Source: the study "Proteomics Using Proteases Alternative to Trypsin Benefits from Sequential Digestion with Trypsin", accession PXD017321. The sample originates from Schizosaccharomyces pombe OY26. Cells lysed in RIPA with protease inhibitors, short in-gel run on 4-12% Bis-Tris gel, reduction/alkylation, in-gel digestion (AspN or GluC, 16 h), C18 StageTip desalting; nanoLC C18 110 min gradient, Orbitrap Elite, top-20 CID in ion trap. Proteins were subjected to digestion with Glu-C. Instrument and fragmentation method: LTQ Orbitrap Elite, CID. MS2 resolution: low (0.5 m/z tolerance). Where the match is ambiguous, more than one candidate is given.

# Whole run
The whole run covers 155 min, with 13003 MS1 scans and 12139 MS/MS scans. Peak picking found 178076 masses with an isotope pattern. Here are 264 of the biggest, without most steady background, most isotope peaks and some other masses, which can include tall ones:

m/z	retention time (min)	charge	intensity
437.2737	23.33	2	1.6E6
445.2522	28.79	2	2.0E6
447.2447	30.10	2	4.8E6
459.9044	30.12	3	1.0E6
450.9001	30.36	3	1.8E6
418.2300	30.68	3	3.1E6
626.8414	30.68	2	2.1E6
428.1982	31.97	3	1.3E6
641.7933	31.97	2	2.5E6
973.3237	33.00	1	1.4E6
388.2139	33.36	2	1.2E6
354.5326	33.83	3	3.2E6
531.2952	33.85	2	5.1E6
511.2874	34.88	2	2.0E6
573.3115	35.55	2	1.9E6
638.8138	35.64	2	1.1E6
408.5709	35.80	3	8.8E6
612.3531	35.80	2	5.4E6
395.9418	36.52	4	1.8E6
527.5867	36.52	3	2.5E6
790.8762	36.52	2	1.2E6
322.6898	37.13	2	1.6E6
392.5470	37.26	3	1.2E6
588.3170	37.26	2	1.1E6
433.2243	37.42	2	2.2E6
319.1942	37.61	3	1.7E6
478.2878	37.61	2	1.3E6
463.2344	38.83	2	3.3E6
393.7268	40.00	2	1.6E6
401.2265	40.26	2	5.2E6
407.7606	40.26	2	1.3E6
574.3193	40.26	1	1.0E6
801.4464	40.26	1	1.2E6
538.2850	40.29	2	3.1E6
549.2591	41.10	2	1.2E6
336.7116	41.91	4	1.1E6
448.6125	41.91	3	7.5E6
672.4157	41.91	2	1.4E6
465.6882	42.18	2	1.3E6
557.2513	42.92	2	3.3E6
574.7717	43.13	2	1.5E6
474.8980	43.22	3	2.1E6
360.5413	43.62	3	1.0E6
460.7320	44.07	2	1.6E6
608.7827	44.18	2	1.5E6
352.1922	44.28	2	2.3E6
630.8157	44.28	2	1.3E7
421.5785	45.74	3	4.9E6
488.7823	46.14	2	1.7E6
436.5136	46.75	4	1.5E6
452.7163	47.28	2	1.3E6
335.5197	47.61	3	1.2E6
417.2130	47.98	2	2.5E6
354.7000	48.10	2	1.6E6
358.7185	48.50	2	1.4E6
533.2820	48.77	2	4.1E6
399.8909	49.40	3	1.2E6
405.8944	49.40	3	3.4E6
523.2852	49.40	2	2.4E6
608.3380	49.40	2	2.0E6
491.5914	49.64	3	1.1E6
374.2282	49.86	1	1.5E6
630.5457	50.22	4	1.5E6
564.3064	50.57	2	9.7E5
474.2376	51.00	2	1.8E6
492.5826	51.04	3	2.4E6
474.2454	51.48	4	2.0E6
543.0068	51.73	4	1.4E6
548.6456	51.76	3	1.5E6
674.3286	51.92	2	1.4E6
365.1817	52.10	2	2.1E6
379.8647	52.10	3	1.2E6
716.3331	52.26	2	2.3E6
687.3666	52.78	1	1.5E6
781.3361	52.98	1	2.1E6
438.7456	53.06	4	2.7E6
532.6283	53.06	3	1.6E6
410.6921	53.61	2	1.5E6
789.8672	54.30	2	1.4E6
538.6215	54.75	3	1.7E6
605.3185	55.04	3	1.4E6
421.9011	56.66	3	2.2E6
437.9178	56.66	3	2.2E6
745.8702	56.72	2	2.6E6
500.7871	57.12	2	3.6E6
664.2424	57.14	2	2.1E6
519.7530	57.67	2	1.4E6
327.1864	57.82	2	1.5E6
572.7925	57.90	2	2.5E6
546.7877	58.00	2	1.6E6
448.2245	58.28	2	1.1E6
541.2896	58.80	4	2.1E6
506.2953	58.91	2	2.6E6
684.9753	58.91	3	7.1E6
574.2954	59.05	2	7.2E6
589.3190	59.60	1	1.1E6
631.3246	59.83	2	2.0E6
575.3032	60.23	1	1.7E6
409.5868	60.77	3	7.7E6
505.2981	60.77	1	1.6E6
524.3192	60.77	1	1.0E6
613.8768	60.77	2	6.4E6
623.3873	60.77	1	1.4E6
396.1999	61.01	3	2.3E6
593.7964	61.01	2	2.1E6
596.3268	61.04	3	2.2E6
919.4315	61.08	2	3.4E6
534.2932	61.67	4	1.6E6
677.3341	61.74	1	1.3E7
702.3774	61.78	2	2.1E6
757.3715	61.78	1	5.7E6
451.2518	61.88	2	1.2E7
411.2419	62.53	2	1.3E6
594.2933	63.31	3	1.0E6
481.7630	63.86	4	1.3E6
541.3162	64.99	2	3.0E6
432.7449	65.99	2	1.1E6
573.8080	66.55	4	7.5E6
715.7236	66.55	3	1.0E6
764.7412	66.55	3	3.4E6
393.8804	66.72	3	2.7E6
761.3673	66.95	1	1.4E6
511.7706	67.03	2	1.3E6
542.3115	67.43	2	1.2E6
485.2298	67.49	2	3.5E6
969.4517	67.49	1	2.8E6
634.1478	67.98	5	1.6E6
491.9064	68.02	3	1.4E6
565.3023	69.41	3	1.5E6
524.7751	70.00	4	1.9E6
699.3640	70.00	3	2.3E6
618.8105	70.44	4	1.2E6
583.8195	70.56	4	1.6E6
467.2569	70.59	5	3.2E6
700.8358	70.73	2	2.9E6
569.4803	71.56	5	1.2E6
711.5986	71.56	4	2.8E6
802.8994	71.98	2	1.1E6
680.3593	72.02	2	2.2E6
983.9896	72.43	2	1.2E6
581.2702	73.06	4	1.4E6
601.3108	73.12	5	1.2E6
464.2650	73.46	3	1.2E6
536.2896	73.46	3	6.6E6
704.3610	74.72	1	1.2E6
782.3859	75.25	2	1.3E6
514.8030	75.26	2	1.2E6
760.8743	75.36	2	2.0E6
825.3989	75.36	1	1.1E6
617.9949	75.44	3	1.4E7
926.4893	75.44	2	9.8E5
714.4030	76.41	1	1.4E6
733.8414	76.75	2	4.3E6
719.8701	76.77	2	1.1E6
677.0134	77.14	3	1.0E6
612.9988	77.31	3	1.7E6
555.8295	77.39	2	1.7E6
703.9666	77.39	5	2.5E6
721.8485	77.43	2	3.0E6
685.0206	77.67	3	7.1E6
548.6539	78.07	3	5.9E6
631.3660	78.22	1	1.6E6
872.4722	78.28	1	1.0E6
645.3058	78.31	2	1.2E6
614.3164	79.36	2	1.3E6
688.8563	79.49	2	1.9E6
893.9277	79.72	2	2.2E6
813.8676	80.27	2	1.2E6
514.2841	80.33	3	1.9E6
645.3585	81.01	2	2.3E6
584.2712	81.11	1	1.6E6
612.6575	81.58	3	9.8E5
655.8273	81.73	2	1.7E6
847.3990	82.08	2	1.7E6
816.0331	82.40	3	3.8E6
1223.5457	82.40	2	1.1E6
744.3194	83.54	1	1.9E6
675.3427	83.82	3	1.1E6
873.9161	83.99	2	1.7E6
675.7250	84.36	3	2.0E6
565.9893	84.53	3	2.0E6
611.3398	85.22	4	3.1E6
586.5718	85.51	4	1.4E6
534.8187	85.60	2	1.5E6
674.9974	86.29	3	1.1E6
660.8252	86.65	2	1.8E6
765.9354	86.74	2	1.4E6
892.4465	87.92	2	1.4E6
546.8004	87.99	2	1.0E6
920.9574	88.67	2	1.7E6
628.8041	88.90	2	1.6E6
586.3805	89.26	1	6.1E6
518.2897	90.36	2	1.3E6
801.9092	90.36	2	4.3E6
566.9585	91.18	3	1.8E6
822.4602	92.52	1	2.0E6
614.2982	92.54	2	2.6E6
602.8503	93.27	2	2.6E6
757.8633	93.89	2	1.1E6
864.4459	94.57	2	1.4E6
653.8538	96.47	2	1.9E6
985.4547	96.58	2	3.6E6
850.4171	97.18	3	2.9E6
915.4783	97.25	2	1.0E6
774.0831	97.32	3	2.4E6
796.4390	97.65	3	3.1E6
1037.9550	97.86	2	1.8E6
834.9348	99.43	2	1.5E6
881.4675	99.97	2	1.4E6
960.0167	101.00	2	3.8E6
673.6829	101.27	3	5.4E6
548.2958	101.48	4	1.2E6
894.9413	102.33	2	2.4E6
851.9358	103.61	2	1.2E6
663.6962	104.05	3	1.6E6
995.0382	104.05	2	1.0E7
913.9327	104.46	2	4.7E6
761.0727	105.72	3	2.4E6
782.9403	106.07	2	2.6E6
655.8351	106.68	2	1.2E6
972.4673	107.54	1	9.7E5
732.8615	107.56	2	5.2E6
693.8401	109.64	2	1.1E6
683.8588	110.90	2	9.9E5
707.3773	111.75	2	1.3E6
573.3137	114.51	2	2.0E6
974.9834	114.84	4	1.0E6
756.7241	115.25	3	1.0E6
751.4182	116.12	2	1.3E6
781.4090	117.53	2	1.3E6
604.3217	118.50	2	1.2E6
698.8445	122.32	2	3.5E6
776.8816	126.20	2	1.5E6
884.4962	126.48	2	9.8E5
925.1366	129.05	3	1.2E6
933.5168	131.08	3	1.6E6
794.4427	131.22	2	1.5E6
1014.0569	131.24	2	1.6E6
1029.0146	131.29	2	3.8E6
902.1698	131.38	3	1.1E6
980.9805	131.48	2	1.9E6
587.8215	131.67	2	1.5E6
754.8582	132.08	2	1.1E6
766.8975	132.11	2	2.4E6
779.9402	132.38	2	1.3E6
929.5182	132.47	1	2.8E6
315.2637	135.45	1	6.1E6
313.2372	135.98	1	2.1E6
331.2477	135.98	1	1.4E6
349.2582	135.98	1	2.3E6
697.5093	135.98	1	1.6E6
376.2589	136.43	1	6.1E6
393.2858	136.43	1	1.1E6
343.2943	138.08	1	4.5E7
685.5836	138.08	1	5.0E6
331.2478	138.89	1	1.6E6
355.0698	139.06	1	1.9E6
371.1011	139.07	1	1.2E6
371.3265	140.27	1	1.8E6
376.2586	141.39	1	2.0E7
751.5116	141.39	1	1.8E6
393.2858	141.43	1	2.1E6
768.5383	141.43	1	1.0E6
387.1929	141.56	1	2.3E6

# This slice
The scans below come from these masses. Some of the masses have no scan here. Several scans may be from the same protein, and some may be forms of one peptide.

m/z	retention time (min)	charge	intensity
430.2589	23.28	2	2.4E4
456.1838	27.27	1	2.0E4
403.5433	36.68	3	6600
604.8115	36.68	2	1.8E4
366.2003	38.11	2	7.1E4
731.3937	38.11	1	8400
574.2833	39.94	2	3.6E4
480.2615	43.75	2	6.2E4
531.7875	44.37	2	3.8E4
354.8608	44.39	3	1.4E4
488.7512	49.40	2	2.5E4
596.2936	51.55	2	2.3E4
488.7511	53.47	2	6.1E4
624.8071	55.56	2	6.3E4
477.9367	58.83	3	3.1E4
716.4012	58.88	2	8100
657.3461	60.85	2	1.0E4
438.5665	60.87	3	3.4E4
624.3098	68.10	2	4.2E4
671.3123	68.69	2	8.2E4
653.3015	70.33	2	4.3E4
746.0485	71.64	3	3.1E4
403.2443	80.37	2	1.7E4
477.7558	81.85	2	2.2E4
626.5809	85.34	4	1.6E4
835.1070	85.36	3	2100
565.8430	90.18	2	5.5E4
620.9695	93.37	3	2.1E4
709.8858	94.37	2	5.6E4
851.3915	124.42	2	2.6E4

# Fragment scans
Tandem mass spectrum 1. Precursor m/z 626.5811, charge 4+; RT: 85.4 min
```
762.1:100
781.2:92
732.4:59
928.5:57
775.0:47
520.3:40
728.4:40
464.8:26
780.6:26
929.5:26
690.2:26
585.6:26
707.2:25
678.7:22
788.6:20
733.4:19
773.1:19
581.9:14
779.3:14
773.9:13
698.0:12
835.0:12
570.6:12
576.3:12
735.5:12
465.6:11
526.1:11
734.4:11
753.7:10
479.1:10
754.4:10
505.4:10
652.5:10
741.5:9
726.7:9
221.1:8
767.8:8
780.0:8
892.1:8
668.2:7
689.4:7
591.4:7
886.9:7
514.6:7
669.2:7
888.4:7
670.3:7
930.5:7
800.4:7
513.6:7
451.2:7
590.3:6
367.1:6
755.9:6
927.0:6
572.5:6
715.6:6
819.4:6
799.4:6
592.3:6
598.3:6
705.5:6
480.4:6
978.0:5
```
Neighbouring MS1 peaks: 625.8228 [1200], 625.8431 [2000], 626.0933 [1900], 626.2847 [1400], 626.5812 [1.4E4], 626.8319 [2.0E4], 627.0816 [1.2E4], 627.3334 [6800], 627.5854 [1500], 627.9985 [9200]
Candidates:
1. YGTDLTALAKQGKLDPVIGREEE 0.99
Matched peaks: 732.4: y6+ | 928.5: y8+ | 464.8: y8++ | 735.5: y13++ | 799.4: y14++ | 835.0: y15++ | 927.0: y17++ | 728.4: y20+++ | 762.1: y21+++ | 781.2: y22+++ | 221.1: b2+ | 581.9: b11++ | 788.6: b15++ | 526.1: b15+++ | 888.4: b9-H2O+ | 733.4: y6+ isotope | 929.5: y8+ isotope

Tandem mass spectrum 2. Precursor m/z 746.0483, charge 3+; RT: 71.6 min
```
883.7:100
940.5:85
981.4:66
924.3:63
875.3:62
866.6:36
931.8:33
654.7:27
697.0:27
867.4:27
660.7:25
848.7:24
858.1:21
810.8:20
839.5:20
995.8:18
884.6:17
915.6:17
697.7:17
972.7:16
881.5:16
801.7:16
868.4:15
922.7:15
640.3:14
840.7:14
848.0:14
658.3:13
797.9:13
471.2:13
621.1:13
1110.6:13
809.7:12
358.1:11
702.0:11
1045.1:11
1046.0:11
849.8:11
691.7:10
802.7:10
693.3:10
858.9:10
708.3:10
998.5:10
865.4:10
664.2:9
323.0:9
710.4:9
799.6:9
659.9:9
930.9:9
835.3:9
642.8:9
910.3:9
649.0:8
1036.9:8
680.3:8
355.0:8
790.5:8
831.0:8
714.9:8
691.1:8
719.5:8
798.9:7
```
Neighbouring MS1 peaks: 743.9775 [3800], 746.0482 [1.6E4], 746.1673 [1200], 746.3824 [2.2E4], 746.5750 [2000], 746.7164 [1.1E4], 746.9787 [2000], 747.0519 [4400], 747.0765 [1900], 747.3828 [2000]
Candidates:
1. DNQLATNKLKNQLDHLNQE 0.99
Matched peaks: 640.3: y5+ | 1110.6: y9+ | 848.0: y14++ | 883.7: y15++ | 940.5: y16++ | 358.1: b3+ | 471.2: b4+ | 998.5: b9+ | 621.1: b11++ | 924.3: b16++ | 981.4: b17++ | 1045.1: b18++

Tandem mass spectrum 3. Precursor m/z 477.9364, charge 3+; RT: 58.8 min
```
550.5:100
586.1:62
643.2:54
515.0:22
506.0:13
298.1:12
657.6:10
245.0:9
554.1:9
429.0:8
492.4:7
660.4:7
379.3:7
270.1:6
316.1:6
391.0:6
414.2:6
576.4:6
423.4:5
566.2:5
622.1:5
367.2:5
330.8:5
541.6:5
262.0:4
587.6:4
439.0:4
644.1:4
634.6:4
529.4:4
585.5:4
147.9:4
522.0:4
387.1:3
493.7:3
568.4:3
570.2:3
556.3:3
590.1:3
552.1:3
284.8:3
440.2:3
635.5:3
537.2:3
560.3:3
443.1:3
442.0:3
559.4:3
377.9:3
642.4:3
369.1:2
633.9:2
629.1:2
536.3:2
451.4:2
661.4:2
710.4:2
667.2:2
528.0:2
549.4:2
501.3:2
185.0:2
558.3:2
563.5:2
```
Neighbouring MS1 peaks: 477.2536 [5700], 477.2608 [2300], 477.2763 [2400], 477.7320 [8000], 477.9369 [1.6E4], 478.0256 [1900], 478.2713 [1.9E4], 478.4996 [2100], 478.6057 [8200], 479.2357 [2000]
Candidates:
1. KHIIPAPVTAAANE 0.99
Matched peaks: 576.4: y6+ | 492.4: b4+ | 660.4: b6+ | 429.0: b8++ | 515.0: b10++ | 550.5: b11++ | 586.1: b12++ | 643.2: b13++ | 245.0: y2-NH3+ | 506.0: b10-H2O++ | 661.4: b6+ isotope

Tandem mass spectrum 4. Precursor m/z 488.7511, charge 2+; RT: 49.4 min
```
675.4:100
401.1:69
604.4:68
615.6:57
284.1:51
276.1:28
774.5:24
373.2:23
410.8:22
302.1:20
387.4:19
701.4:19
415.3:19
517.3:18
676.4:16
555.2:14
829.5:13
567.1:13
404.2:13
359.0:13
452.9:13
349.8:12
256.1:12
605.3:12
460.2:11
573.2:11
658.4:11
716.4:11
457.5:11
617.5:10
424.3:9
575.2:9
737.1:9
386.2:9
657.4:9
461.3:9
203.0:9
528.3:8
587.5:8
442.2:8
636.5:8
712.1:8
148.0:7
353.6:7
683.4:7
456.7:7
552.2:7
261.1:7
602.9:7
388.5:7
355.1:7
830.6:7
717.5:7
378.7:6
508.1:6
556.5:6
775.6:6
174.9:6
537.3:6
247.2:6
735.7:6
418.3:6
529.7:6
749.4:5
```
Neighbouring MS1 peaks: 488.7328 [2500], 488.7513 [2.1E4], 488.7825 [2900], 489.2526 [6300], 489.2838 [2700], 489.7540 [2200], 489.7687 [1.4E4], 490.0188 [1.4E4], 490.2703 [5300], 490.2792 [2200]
Candidates:
1. DSVASLQKE 0.99
Matched peaks: 148.0: y1+ | 276.1: y2+ | 404.2: y3+ | 517.3: y4+ | 604.4: y5+ | 675.4: y6+ | 774.5: y7+ | 203.0: b2+ | 302.1: b3+ | 373.2: b4+ | 460.2: b5+ | 573.2: b6+ | 701.4: b7+ | 829.5: b8+ | 658.4: y6-NH3+ | 284.1: b3-H2O+ | 355.1: b4-H2O+ | 442.2: b5-H2O+ | 555.2: b6-H2O+ | 683.4: b7-H2O+ | 605.3: y5+ isotope | 676.4: y6+ isotope | 775.6: y7+ isotope | 830.6: b8+ isotope

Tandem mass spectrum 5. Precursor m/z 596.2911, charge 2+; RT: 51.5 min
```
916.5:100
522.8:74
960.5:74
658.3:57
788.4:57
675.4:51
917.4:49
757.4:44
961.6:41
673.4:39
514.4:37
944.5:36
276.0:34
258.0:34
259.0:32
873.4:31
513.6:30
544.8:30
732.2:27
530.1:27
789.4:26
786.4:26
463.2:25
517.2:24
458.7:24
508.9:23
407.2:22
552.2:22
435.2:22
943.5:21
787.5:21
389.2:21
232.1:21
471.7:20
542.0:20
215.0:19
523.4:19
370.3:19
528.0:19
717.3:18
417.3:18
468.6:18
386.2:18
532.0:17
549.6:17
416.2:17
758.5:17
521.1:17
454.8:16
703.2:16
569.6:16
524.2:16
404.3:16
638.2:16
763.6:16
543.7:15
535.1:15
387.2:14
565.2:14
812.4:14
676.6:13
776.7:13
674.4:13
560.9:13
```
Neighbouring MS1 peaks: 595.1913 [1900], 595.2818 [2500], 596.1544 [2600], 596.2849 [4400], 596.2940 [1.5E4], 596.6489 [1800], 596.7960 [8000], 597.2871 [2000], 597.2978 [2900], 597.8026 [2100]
Candidates:
1. AC(cam)SSLRLQQE 0.99
Matched peaks: 276.0: y2+ | 517.2: y4+ | 673.4: y5+ | 786.4: y6+ | 873.4: y7+ | 960.5: y8+ | 560.9: y9++ | 232.1: b2+ | 675.4: b6+ | 788.4: b7+ | 916.5: b8+ | 522.8: b9++ | 658.3: b6-NH3+ | 674.4: y5+ isotope | 789.4: b7+ isotope | 917.4: b8+ isotope | 961.6: y8+ isotope

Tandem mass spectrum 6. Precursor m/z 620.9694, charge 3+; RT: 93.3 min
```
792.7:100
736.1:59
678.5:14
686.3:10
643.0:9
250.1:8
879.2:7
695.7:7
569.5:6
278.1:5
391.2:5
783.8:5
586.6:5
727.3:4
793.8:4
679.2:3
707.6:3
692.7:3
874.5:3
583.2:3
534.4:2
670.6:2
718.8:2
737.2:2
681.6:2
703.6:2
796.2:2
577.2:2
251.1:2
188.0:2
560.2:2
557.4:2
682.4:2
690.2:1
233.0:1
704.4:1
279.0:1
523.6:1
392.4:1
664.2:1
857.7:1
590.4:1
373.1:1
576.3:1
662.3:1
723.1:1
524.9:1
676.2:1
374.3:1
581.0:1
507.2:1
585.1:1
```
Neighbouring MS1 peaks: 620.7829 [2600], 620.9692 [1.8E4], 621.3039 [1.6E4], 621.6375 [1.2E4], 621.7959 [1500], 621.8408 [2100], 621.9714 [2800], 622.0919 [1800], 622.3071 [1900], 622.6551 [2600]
Candidates:
1. NYLDAFNQVNFKKME 0.99
Matched peaks: 569.5: y9++ | 643.0: y10++ | 678.5: y11++ | 736.1: y12++ | 792.7: y13++ | 583.2: y14+++ | 278.1: b2+ | 391.2: b3+ | 718.8: b12-H2O++ | 250.1: a2+ | 392.4: b3+ isotope

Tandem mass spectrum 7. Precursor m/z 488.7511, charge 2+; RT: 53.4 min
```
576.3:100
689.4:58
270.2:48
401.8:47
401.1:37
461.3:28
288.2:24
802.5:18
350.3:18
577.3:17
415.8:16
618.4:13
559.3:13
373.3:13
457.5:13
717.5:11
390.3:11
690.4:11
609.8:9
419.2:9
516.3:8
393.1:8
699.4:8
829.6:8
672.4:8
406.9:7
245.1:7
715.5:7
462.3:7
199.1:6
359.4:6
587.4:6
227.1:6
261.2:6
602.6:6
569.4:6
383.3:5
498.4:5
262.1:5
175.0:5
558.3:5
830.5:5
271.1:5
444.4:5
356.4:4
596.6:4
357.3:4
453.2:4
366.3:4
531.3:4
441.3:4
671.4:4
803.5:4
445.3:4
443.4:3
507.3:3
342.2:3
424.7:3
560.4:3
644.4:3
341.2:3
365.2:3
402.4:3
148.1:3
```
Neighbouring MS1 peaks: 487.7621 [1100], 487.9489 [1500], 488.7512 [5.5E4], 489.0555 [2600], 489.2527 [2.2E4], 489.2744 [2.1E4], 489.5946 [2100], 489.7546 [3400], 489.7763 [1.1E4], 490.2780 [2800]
Candidates:
1. SSLLDAKNE 0.99
Matched peaks: 148.1: y1+ | 390.3: y3+ | 461.3: y4+ | 576.3: y5+ | 689.4: y6+ | 802.5: y7+ | 401.8: y7++ | 175.0: b2+ | 288.2: b3+ | 516.3: b5+ | 587.4: b6+ | 715.5: b7+ | 829.6: b8+ | 245.1: y2-NH3+ | 443.4: y4-H2O+ | 558.3: y5-H2O+ | 559.3: y5-NH3+ | 671.4: y6-H2O+ | 672.4: y6-NH3+ | 270.2: b3-H2O+ | 383.3: b4-H2O+ | 569.4: b6-H2O+ | 373.3: y3-NH3+ or a4+ | 462.3: y4+ isotope | 560.4: y5-NH3+ isotope | 577.3: y5+ isotope | 690.4: y6+ isotope | 803.5: y7+ isotope | 830.5: b8+ isotope

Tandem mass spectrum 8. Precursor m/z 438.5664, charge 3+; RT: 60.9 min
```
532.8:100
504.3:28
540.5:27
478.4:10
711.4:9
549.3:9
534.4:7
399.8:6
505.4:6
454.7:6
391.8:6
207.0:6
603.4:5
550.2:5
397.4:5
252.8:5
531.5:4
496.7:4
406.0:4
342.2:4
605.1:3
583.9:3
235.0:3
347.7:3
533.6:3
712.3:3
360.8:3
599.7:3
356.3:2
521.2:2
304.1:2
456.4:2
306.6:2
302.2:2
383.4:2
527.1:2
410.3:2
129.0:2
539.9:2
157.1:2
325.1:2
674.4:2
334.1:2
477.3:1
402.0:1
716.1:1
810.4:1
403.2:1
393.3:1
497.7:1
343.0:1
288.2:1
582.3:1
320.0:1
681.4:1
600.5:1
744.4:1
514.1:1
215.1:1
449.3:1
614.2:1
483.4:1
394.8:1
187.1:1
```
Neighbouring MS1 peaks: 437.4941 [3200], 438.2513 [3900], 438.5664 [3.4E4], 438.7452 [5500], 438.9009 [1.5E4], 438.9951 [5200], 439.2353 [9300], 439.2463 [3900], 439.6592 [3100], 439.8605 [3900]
Candidates:
1. SFNKYAVSLRE 0.99
Matched peaks: 304.1: y2+ | 504.3: y4+ | 603.4: y5+ | 302.2: y5++ | 540.5: y9++ | 235.0: b2+ | 711.4: b6+ | 356.3: b6++ | 406.0: b7++ | 583.9: b10++ | 207.0: a2+ | 505.4: y4+ isotope | 712.3: b6+ isotope

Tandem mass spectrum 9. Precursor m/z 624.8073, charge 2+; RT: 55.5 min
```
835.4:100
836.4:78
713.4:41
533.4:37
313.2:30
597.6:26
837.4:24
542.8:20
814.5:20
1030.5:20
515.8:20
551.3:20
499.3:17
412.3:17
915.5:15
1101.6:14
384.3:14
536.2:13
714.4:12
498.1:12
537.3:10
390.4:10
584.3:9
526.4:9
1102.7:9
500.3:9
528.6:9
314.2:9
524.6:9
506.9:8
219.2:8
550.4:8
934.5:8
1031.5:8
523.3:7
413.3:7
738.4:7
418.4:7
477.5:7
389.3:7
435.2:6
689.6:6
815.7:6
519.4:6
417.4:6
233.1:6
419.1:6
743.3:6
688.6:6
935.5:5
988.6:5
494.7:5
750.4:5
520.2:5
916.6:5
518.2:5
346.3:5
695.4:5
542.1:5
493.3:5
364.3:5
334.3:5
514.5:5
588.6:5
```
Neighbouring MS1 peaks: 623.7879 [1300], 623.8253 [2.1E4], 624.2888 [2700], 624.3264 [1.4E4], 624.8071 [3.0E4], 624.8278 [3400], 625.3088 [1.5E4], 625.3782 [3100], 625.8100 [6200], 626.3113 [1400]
Candidates:
1. LDNRLTTTDAE 0.99
Matched peaks: 219.2: y2+ | 334.3: y3+ | 435.2: y4+ | 536.2: y5+ | 750.4: y7+ | 499.3: b4+ | 713.4: b6+ | 814.5: b7+ | 915.5: b8+ | 1030.5: b9+ | 515.8: b9++ | 1101.6: b10+ | 551.3: b10++ | 518.2: y5-H2O+ | 695.4: b6-H2O+ | 714.4: b6+ isotope | 815.7: b7+ isotope | 916.6: b8+ isotope | 1031.5: b9+ isotope | 1102.7: b10+ isotope

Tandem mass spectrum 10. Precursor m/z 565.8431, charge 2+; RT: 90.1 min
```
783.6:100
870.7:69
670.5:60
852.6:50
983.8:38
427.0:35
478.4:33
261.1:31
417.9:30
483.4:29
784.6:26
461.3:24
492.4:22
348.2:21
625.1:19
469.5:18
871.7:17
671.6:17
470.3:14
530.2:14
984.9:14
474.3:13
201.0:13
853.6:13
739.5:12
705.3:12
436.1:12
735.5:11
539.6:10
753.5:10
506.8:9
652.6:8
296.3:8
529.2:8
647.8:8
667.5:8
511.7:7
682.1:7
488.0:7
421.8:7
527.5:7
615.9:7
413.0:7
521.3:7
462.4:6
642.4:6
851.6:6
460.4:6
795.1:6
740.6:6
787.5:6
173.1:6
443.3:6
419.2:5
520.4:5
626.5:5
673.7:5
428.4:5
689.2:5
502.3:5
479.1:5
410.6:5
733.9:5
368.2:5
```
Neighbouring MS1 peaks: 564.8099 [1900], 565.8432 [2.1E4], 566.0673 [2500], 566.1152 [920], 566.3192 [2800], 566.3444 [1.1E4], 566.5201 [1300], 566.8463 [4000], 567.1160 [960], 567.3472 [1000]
Candidates:
1. LSRLTVLSLE 0.98
Matched peaks: 261.1: y2+ | 348.2: y3+ | 461.3: y4+ | 201.0: b2+ | 670.5: b6+ | 783.6: b7+ | 870.7: b8+ | 436.1: b8++ | 983.8: b9+ | 492.4: b9++ | 443.3: y4-H2O+ | 652.6: b6-H2O+ | 852.6: b8-H2O+ | 173.1: a2+ | 462.4: y4+ isotope | 671.6: b6+ isotope | 784.6: b7+ isotope | 871.7: b8+ isotope | 984.9: b9+ isotope

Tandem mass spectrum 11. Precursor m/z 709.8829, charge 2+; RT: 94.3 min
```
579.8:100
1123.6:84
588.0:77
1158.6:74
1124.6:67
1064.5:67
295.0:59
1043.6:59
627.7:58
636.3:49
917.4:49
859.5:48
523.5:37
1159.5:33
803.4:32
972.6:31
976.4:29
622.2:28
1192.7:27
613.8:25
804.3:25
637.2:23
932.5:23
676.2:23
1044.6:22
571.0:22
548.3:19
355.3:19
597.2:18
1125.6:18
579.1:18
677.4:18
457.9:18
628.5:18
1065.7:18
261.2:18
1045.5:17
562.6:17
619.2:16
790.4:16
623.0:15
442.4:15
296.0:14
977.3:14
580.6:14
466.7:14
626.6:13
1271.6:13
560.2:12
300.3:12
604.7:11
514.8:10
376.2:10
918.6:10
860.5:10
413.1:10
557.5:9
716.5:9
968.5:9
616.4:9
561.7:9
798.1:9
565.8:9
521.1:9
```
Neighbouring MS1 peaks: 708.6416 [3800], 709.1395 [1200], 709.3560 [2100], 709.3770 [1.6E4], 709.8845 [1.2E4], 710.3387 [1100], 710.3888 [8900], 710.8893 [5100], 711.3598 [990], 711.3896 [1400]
Candidates:
1. ILQFNSRLADLE 0.99
Matched peaks: 261.2: y2+ | 376.2: y3+ | 560.2: y5+ | 716.5: y6+ | 803.4: y7+ | 917.4: y8+ | 1064.5: y9+ | 1192.7: y10+ | 355.3: b3+ | 616.4: b5+ | 859.5: b7+ | 972.6: b8+ | 1043.6: b9+ | 1158.6: b10+ | 579.8: b10++ | 1271.6: b11+ | 636.3: b11++ | 860.5: b7+ isotope | 918.6: y8+ isotope | 1044.6: b9+ isotope | 1065.7: y9+ isotope | 1159.5: b10+ isotope

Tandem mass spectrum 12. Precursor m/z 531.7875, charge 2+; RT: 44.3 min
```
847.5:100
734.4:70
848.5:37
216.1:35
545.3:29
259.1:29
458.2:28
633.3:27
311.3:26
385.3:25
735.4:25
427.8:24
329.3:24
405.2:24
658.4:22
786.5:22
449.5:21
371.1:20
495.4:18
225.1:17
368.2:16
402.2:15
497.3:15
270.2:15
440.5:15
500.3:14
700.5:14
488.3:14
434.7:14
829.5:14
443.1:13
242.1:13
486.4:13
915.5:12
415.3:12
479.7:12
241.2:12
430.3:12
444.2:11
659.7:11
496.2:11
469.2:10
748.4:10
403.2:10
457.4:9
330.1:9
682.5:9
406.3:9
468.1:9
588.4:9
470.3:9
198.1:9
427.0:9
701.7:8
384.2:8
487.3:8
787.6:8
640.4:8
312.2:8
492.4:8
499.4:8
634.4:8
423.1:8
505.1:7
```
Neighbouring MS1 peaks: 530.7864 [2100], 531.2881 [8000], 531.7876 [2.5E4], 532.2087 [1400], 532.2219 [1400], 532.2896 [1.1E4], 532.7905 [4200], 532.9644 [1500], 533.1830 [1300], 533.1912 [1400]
Candidates:
1. SKLTDLKEE 0.99
Matched peaks: 405.2: y3+ | 633.3: y5+ | 734.4: y6+ | 847.5: y7+ | 488.3: y8++ | 216.1: b2+ | 329.3: b3+ | 430.3: b4+ | 545.3: b5+ | 658.4: b6+ | 786.5: b7+ | 915.5: b8+ | 259.1: y2-H2O+ | 500.3: y4-H2O+ | 198.1: b2-H2O+ | 311.3: b3-H2O+ | 640.4: b6-H2O+ | 406.3: y3+ isotope | 634.4: y5+ isotope | 735.4: y6+ isotope | 787.6: b7+ isotope | 848.5: y7+ isotope

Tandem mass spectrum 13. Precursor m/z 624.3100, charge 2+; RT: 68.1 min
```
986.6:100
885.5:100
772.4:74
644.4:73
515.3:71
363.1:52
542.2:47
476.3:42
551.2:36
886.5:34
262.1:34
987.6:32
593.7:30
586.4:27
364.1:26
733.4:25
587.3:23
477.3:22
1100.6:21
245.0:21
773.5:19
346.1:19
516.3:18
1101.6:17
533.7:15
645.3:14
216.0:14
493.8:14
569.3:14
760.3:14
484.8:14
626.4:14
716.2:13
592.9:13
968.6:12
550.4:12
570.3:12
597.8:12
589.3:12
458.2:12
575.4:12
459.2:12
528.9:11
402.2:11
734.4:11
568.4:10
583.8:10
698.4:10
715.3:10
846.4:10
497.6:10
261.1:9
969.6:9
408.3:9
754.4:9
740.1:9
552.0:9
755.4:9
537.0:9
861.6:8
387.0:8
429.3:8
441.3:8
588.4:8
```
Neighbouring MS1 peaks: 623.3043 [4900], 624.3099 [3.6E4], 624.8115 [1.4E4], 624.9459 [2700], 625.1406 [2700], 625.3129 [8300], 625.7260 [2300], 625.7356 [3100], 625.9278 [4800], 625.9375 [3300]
Candidates:
1. KSDALEQLTNE 0.99
Matched peaks: 262.1: y2+ | 363.1: y3+ | 476.3: y4+ | 733.4: y6+ | 846.4: y7+ | 216.0: b2+ | 402.2: b4+ | 515.3: b5+ | 644.4: b6+ | 772.4: b7+ | 885.5: b8+ | 986.6: b9+ | 1100.6: b10+ | 586.4: y5-H2O+ | 626.4: b6-H2O+ | 754.4: b7-H2O+ | 968.6: b9-H2O+ | 516.3: b5+ isotope | 645.3: b6+ isotope | 734.4: y6+ isotope | 773.5: b7+ isotope | 886.5: b8+ isotope | 969.6: b9-H2O+ isotope | 987.6: b9+ isotope | 1101.6: b10+ isotope

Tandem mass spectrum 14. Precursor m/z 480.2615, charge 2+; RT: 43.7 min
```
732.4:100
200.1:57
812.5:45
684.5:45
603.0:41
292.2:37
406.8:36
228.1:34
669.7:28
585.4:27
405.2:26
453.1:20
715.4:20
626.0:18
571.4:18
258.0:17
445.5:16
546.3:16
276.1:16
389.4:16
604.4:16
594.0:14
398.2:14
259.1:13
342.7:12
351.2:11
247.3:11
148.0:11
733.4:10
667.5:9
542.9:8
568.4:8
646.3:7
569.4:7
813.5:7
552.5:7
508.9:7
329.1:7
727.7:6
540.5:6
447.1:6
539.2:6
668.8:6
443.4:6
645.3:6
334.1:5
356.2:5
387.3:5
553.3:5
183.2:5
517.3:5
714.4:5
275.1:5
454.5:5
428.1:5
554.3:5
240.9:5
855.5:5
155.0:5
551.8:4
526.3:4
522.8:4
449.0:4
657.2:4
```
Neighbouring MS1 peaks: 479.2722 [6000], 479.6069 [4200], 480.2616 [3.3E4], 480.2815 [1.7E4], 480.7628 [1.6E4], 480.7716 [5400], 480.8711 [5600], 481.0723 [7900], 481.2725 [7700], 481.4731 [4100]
Candidates:
1. NIKSQLQE 0.99
Matched peaks: 148.0: y1+ | 276.1: y2+ | 389.4: y3+ | 517.3: y4+ | 604.4: y5+ | 732.4: y6+ | 228.1: b2+ | 356.2: b3+ | 443.4: b4+ | 571.4: b5+ | 684.5: b6+ | 812.5: b7+ | 406.8: b7++ | 714.4: y6-H2O+ | 715.4: y6-NH3+ | 667.5: b6-NH3+ | 200.1: a2+ | 733.4: y6+ isotope | 813.5: b7+ isotope

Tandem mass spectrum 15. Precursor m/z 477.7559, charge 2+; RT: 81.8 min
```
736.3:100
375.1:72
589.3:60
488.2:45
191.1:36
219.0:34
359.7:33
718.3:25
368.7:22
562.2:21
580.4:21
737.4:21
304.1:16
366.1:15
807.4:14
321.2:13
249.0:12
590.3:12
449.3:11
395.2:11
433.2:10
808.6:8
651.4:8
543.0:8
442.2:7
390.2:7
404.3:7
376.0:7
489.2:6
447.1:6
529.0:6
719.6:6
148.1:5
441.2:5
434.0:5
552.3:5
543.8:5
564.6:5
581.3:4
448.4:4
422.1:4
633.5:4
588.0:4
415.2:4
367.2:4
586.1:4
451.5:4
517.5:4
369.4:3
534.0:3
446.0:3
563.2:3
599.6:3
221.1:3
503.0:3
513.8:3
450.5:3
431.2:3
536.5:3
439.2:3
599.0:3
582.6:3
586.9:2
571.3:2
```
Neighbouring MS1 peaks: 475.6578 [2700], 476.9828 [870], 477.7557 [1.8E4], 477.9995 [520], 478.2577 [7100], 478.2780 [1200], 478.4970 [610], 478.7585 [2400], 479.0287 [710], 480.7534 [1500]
Candidates:
1. AFFTLARE 0.99
Matched peaks: 148.1: y1+ | 304.1: y2+ | 375.1: y3+ | 488.2: y4+ | 589.3: y5+ | 736.3: y6+ | 368.7: y6++ | 442.2: y7++ | 219.0: b2+ | 366.1: b3+ | 651.4: b6+ | 807.4: b7+ | 571.3: y5-H2O+ | 718.3: y6-H2O+ | 359.7: y6-H2O++ | 433.2: y7-H2O++ | 449.3: b4-H2O+ | 562.2: b5-H2O+ | 191.1: a2+ | 439.2: a4+ | 552.3: a5+ | 367.2: b3+ isotope | 376.0: y3+ isotope | 489.2: y4+ isotope | 563.2: b5-H2O+ isotope | 590.3: y5+ isotope | 737.4: y6+ isotope

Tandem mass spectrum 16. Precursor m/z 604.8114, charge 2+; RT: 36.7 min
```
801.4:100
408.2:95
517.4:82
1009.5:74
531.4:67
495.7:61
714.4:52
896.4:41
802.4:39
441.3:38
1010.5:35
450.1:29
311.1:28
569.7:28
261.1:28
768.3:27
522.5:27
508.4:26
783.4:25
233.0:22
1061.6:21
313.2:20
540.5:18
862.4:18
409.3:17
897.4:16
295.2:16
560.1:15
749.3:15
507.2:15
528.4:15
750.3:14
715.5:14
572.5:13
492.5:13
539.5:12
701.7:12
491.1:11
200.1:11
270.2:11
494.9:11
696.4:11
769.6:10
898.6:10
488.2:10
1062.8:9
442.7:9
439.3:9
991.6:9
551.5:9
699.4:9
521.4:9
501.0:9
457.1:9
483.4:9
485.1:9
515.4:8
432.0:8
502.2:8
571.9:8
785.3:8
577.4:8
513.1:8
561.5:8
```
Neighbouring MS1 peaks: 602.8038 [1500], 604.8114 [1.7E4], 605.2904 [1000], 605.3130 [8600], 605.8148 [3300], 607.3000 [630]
Candidates:
1. AKIKSGESPYE 0.99
Matched peaks: 311.1: y2+ | 408.2: y3+ | 768.3: y7+ | 896.4: y8+ | 1009.5: y9+ | 200.1: b2+ | 313.2: b3+ | 441.3: b4+ | 528.4: b5+ | 714.4: b7+ | 801.4: b8+ | 1061.6: b10+ | 531.4: b10++ | 295.2: b3-H2O+ | 696.4: b7-H2O+ | 783.4: b8-H2O+ | 409.3: y3+ isotope | 715.5: b7+ isotope | 802.4: b8+ isotope | 897.4: y8+ isotope | 1010.5: y9+ isotope | 1062.8: b10+ isotope

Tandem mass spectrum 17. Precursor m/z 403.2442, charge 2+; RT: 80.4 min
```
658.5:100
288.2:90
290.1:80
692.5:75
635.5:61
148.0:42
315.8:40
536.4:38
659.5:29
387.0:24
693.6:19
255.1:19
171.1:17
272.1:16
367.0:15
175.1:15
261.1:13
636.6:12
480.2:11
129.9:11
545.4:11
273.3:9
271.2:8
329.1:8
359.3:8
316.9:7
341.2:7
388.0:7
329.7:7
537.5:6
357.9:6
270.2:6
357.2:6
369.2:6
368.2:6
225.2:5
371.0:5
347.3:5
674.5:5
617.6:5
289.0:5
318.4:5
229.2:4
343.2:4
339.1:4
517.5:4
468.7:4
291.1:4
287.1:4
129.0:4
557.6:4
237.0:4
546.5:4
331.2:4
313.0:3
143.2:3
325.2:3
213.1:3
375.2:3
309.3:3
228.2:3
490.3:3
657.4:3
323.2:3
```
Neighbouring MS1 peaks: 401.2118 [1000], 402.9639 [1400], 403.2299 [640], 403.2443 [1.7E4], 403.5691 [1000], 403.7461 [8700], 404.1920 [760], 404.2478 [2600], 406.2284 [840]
Candidates:
1. LGVKFLE 0.85
Matched peaks: 148.0: y1+ | 261.1: y2+ | 536.4: y4+ | 635.5: y5+ | 692.5: y6+ | 171.1: b2+ | 270.2: b3+ | 545.4: b5+ | 658.5: b6+ | 674.5: y6-H2O+ | 143.2: a2+ | 537.5: y4+ isotope | 546.5: b5+ isotope | 636.6: y5+ isotope | 659.5: b6+ isotope | 693.6: y6+ isotope

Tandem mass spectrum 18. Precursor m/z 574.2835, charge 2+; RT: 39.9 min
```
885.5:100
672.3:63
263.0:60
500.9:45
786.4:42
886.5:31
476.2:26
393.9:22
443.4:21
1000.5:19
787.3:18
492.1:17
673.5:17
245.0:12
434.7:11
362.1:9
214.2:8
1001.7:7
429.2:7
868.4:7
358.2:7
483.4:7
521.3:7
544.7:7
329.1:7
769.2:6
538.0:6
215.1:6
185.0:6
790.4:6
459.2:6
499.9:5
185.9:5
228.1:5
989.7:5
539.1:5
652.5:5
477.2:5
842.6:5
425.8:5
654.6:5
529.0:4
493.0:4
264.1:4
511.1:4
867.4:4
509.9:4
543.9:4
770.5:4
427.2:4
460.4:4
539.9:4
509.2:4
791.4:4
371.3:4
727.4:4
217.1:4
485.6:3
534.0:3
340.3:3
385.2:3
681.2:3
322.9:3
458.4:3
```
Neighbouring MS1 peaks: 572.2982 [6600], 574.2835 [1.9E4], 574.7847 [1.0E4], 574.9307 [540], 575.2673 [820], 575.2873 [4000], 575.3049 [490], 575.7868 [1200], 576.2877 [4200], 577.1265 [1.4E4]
Candidates:
1. ASAKTNVNVDE 0.99
Matched peaks: 263.0: y2+ | 362.1: y3+ | 476.2: y4+ | 790.4: y7+ | 358.2: b4+ | 459.2: b5+ | 672.3: b7+ | 786.4: b8+ | 393.9: b8++ | 885.5: b9+ | 443.4: b9++ | 1000.5: b10+ | 500.9: b10++ | 867.4: b9-H2O+ | 868.4: b9-NH3+ | 477.2: y4+ isotope | 673.5: b7+ isotope | 787.3: b8+ isotope | 791.4: y7+ isotope | 886.5: b9+ isotope

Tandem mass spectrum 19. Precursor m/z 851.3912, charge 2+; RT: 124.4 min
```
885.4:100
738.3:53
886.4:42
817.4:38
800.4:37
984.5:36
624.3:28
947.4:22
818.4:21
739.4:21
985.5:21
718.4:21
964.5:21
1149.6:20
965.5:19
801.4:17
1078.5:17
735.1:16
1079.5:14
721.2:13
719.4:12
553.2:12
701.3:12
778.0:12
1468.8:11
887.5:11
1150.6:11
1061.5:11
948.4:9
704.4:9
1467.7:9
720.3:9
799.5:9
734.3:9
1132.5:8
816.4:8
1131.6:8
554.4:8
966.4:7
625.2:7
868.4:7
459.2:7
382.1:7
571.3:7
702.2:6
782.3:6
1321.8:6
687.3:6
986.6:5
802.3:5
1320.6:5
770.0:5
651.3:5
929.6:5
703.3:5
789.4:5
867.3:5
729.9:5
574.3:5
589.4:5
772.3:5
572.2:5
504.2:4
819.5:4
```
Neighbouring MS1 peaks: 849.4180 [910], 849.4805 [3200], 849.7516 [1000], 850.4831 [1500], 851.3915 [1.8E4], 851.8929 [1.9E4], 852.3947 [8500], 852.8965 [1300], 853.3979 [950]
Candidates:
1. ILDDNFVFNAGNFSE 0.99
Matched peaks: 382.1: y3+ | 624.3: y6+ | 738.3: y7+ | 885.4: y8+ | 984.5: y9+ | 571.3: b5+ | 718.4: b6+ | 817.4: b7+ | 964.5: b8+ | 1078.5: b9+ | 1149.6: b10+ | 1320.6: b12+ | 1467.7: b13+ | 721.2: y7-NH3+ | 867.3: y8-H2O+ | 868.4: y8-NH3+ | 701.3: b6-NH3+ | 799.5: b7-H2O+ | 800.4: b7-NH3+ | 947.4: b8-NH3+ | 1061.5: b9-NH3+ | 1132.5: b10-NH3+ | 789.4: a7+ | 553.2: y5+ or b5-H2O+ | 625.2: y6+ isotope | 702.2: b6-NH3+ isotope | 719.4: b6+ isotope | 739.4: y7+ isotope | 801.4: b7-NH3+ isotope | 818.4: b7+ isotope | 886.4: y8+ isotope | 948.4: b8-NH3+ isotope | 985.5: y9+ isotope | 1079.5: b9+ isotope | 1150.6: b10+ isotope

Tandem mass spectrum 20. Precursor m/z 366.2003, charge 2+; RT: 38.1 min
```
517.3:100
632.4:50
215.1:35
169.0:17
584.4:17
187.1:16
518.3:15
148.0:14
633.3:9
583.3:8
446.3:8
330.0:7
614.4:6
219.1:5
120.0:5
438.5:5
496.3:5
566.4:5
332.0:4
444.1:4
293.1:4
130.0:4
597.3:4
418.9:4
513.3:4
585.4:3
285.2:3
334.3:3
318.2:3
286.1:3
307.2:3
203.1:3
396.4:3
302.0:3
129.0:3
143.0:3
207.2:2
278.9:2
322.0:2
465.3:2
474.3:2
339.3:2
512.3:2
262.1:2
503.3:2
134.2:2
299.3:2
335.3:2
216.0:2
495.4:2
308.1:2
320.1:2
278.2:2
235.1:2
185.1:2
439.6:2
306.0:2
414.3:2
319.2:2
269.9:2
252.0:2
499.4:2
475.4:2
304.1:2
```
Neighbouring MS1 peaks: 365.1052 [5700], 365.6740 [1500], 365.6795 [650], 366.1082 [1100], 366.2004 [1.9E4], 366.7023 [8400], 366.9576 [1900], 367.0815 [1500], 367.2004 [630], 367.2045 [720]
Candidates:
1. VDAKVAE 0.99
Matched peaks: 148.0: y1+ | 219.1: y2+ | 318.2: y3+ | 446.3: y4+ | 517.3: y5+ | 632.4: y6+ | 215.1: b2+ | 513.3: b5+ | 584.4: b6+ | 614.4: y6-H2O+ | 496.3: b5-NH3+ | 566.4: b6-H2O+ | 187.1: a2+ | 518.3: y5+ isotope | 585.4: b6+ isotope | 633.3: y6+ isotope

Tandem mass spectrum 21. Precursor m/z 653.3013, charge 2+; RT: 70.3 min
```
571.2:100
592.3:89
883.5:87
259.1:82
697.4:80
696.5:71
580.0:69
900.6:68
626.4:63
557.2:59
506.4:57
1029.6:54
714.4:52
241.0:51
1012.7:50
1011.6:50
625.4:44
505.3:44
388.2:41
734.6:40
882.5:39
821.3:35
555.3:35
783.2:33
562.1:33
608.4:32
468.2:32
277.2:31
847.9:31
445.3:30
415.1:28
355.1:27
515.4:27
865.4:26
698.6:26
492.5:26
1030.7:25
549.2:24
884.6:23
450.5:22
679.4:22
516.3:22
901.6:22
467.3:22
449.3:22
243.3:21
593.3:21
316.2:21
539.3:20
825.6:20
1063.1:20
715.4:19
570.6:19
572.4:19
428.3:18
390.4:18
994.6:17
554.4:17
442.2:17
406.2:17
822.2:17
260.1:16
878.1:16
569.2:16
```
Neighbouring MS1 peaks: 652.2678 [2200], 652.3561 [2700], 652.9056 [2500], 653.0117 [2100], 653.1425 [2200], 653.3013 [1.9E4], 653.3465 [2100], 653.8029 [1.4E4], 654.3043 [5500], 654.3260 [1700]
Candidates:
1. QDKLSAAWEEE 0.99
Matched peaks: 277.2: y2+ | 406.2: y3+ | 592.3: y4+ | 734.6: y6+ | 821.3: y7+ | 714.4: b7+ | 900.6: b8+ | 1029.6: b9+ | 355.1: b3-NH3+ | 467.3: b4-H2O+ | 468.2: b4-NH3+ | 554.4: b5-H2O+ | 696.5: b7-H2O+ | 593.3: y4+ isotope | 715.4: b7+ isotope | 822.2: y7+ isotope | 901.6: b8+ isotope | 1030.7: b9+ isotope

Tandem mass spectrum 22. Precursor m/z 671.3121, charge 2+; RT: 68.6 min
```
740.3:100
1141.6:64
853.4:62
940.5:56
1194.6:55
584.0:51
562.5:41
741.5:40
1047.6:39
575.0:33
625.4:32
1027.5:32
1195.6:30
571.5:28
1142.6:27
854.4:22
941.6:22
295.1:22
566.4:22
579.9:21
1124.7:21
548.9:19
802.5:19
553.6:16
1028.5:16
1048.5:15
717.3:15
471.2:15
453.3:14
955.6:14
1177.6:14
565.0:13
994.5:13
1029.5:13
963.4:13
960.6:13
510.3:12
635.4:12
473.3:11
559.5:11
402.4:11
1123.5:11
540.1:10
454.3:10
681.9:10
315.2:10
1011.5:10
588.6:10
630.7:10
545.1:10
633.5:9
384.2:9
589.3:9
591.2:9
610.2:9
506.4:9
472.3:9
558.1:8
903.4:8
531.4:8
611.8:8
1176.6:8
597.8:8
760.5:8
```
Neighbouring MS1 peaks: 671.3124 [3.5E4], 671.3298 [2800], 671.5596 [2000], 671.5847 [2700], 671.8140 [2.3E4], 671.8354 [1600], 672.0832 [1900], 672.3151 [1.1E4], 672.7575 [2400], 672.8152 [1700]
Candidates:
1. SINSSLDDKSFE 0.99
Matched peaks: 295.1: y2+ | 510.3: y4+ | 625.4: y5+ | 740.3: y6+ | 853.4: y7+ | 940.5: y8+ | 1027.5: y9+ | 1141.6: y10+ | 571.5: y10++ | 315.2: b3+ | 402.4: b4+ | 717.3: b7+ | 960.6: b9+ | 1047.6: b10+ | 1194.6: b11+ | 597.8: b11++ | 384.2: b4-H2O+ | 471.2: b5-H2O+ | 1176.6: b11-H2O+ | 1177.6: b11-NH3+ | 741.5: y6+ isotope | 854.4: y7+ isotope | 941.6: y8+ isotope | 1028.5: y9+ isotope | 1048.5: b10+ isotope | 1142.6: y10+ isotope | 1195.6: b11+ isotope

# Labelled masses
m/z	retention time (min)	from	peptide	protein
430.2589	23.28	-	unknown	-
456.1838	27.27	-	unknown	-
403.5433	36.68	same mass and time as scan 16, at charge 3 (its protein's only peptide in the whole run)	AKIKSGESPYE	prp39 (rests on one peptide)
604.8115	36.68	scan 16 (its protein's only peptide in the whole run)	AKIKSGESPYE	prp39 (rests on one peptide)
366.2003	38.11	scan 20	VDAKVAE	rki1
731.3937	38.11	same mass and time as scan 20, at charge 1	VDAKVAE	rki1
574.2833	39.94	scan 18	ASAKTNVNVDE	ypt2
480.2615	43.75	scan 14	NIKSQLQE	spo15
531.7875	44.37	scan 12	SKLTDLKEE	hsp78
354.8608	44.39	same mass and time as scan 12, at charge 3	SKLTDLKEE	hsp78
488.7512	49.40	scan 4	DSVASLQKE	spo15
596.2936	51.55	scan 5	AC(cam)SSLRLQQE	hsp78
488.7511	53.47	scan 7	SSLLDAKNE	spo15
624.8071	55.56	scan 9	LDNRLTTTDAE	spo15
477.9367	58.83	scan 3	KHIIPAPVTAAANE	rki1
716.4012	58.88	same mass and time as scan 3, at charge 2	KHIIPAPVTAAANE	rki1
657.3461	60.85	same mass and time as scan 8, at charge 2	SFNKYAVSLRE	spo15
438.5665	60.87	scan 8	SFNKYAVSLRE	spo15
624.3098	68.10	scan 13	KSDALEQLTNE	spo15
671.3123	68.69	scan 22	SINSSLDDKSFE	spo15
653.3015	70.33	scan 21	QDKLSAAWEEE	hsp78
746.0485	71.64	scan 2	DNQLATNKLKNQLDHLNQE	spo15
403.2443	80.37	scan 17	LGVKFLE	ypt2
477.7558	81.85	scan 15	AFFTLARE	ypt2
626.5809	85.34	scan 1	YGTDLTALAKQGKLDPVIGREEE	hsp78
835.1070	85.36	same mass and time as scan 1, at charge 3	YGTDLTALAKQGKLDPVIGREEE	hsp78
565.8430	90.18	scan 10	LSRLTVLSLE	spo15
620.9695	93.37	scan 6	NYLDAFNQVNFKKME	spo15
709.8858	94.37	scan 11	ILQFNSRLADLE	spo15
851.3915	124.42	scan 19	ILDDNFVFNAGNFSE	spo15

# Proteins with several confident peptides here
- Scans 1, 5, 12 and 21: 4 peptides of Heat shock protein 78, mitochondrial (hsp78, O74402). These scans cover residues 97-119, 330-339 and 379-398 of its 803 residues.
- Scans 2, 4, 6, 7, 8, 9, 10, 11, 13, 14, 19 and 22: 12 peptides of Sporulation-specific protein 15 (spo15, Q10411). These scans cover residues 1142-1152, 1243-1253, 1267-1317, 1387-1405, 1435-1443, 1464-1475, 1499-1506, 1575-1586 and 1653-1661 of its 1957 residues.
- Scans 3 and 20: 2 peptides of Ribose-5-phosphate isomerase (rki1, Q9UTL3). These scans cover residues 247-267 of its 274 residues.
- Scans 15, 17 and 18: 3 peptides of GTP-binding protein ypt2 (ypt2, P17609). These scans cover residues 144-169 of its 200 residues.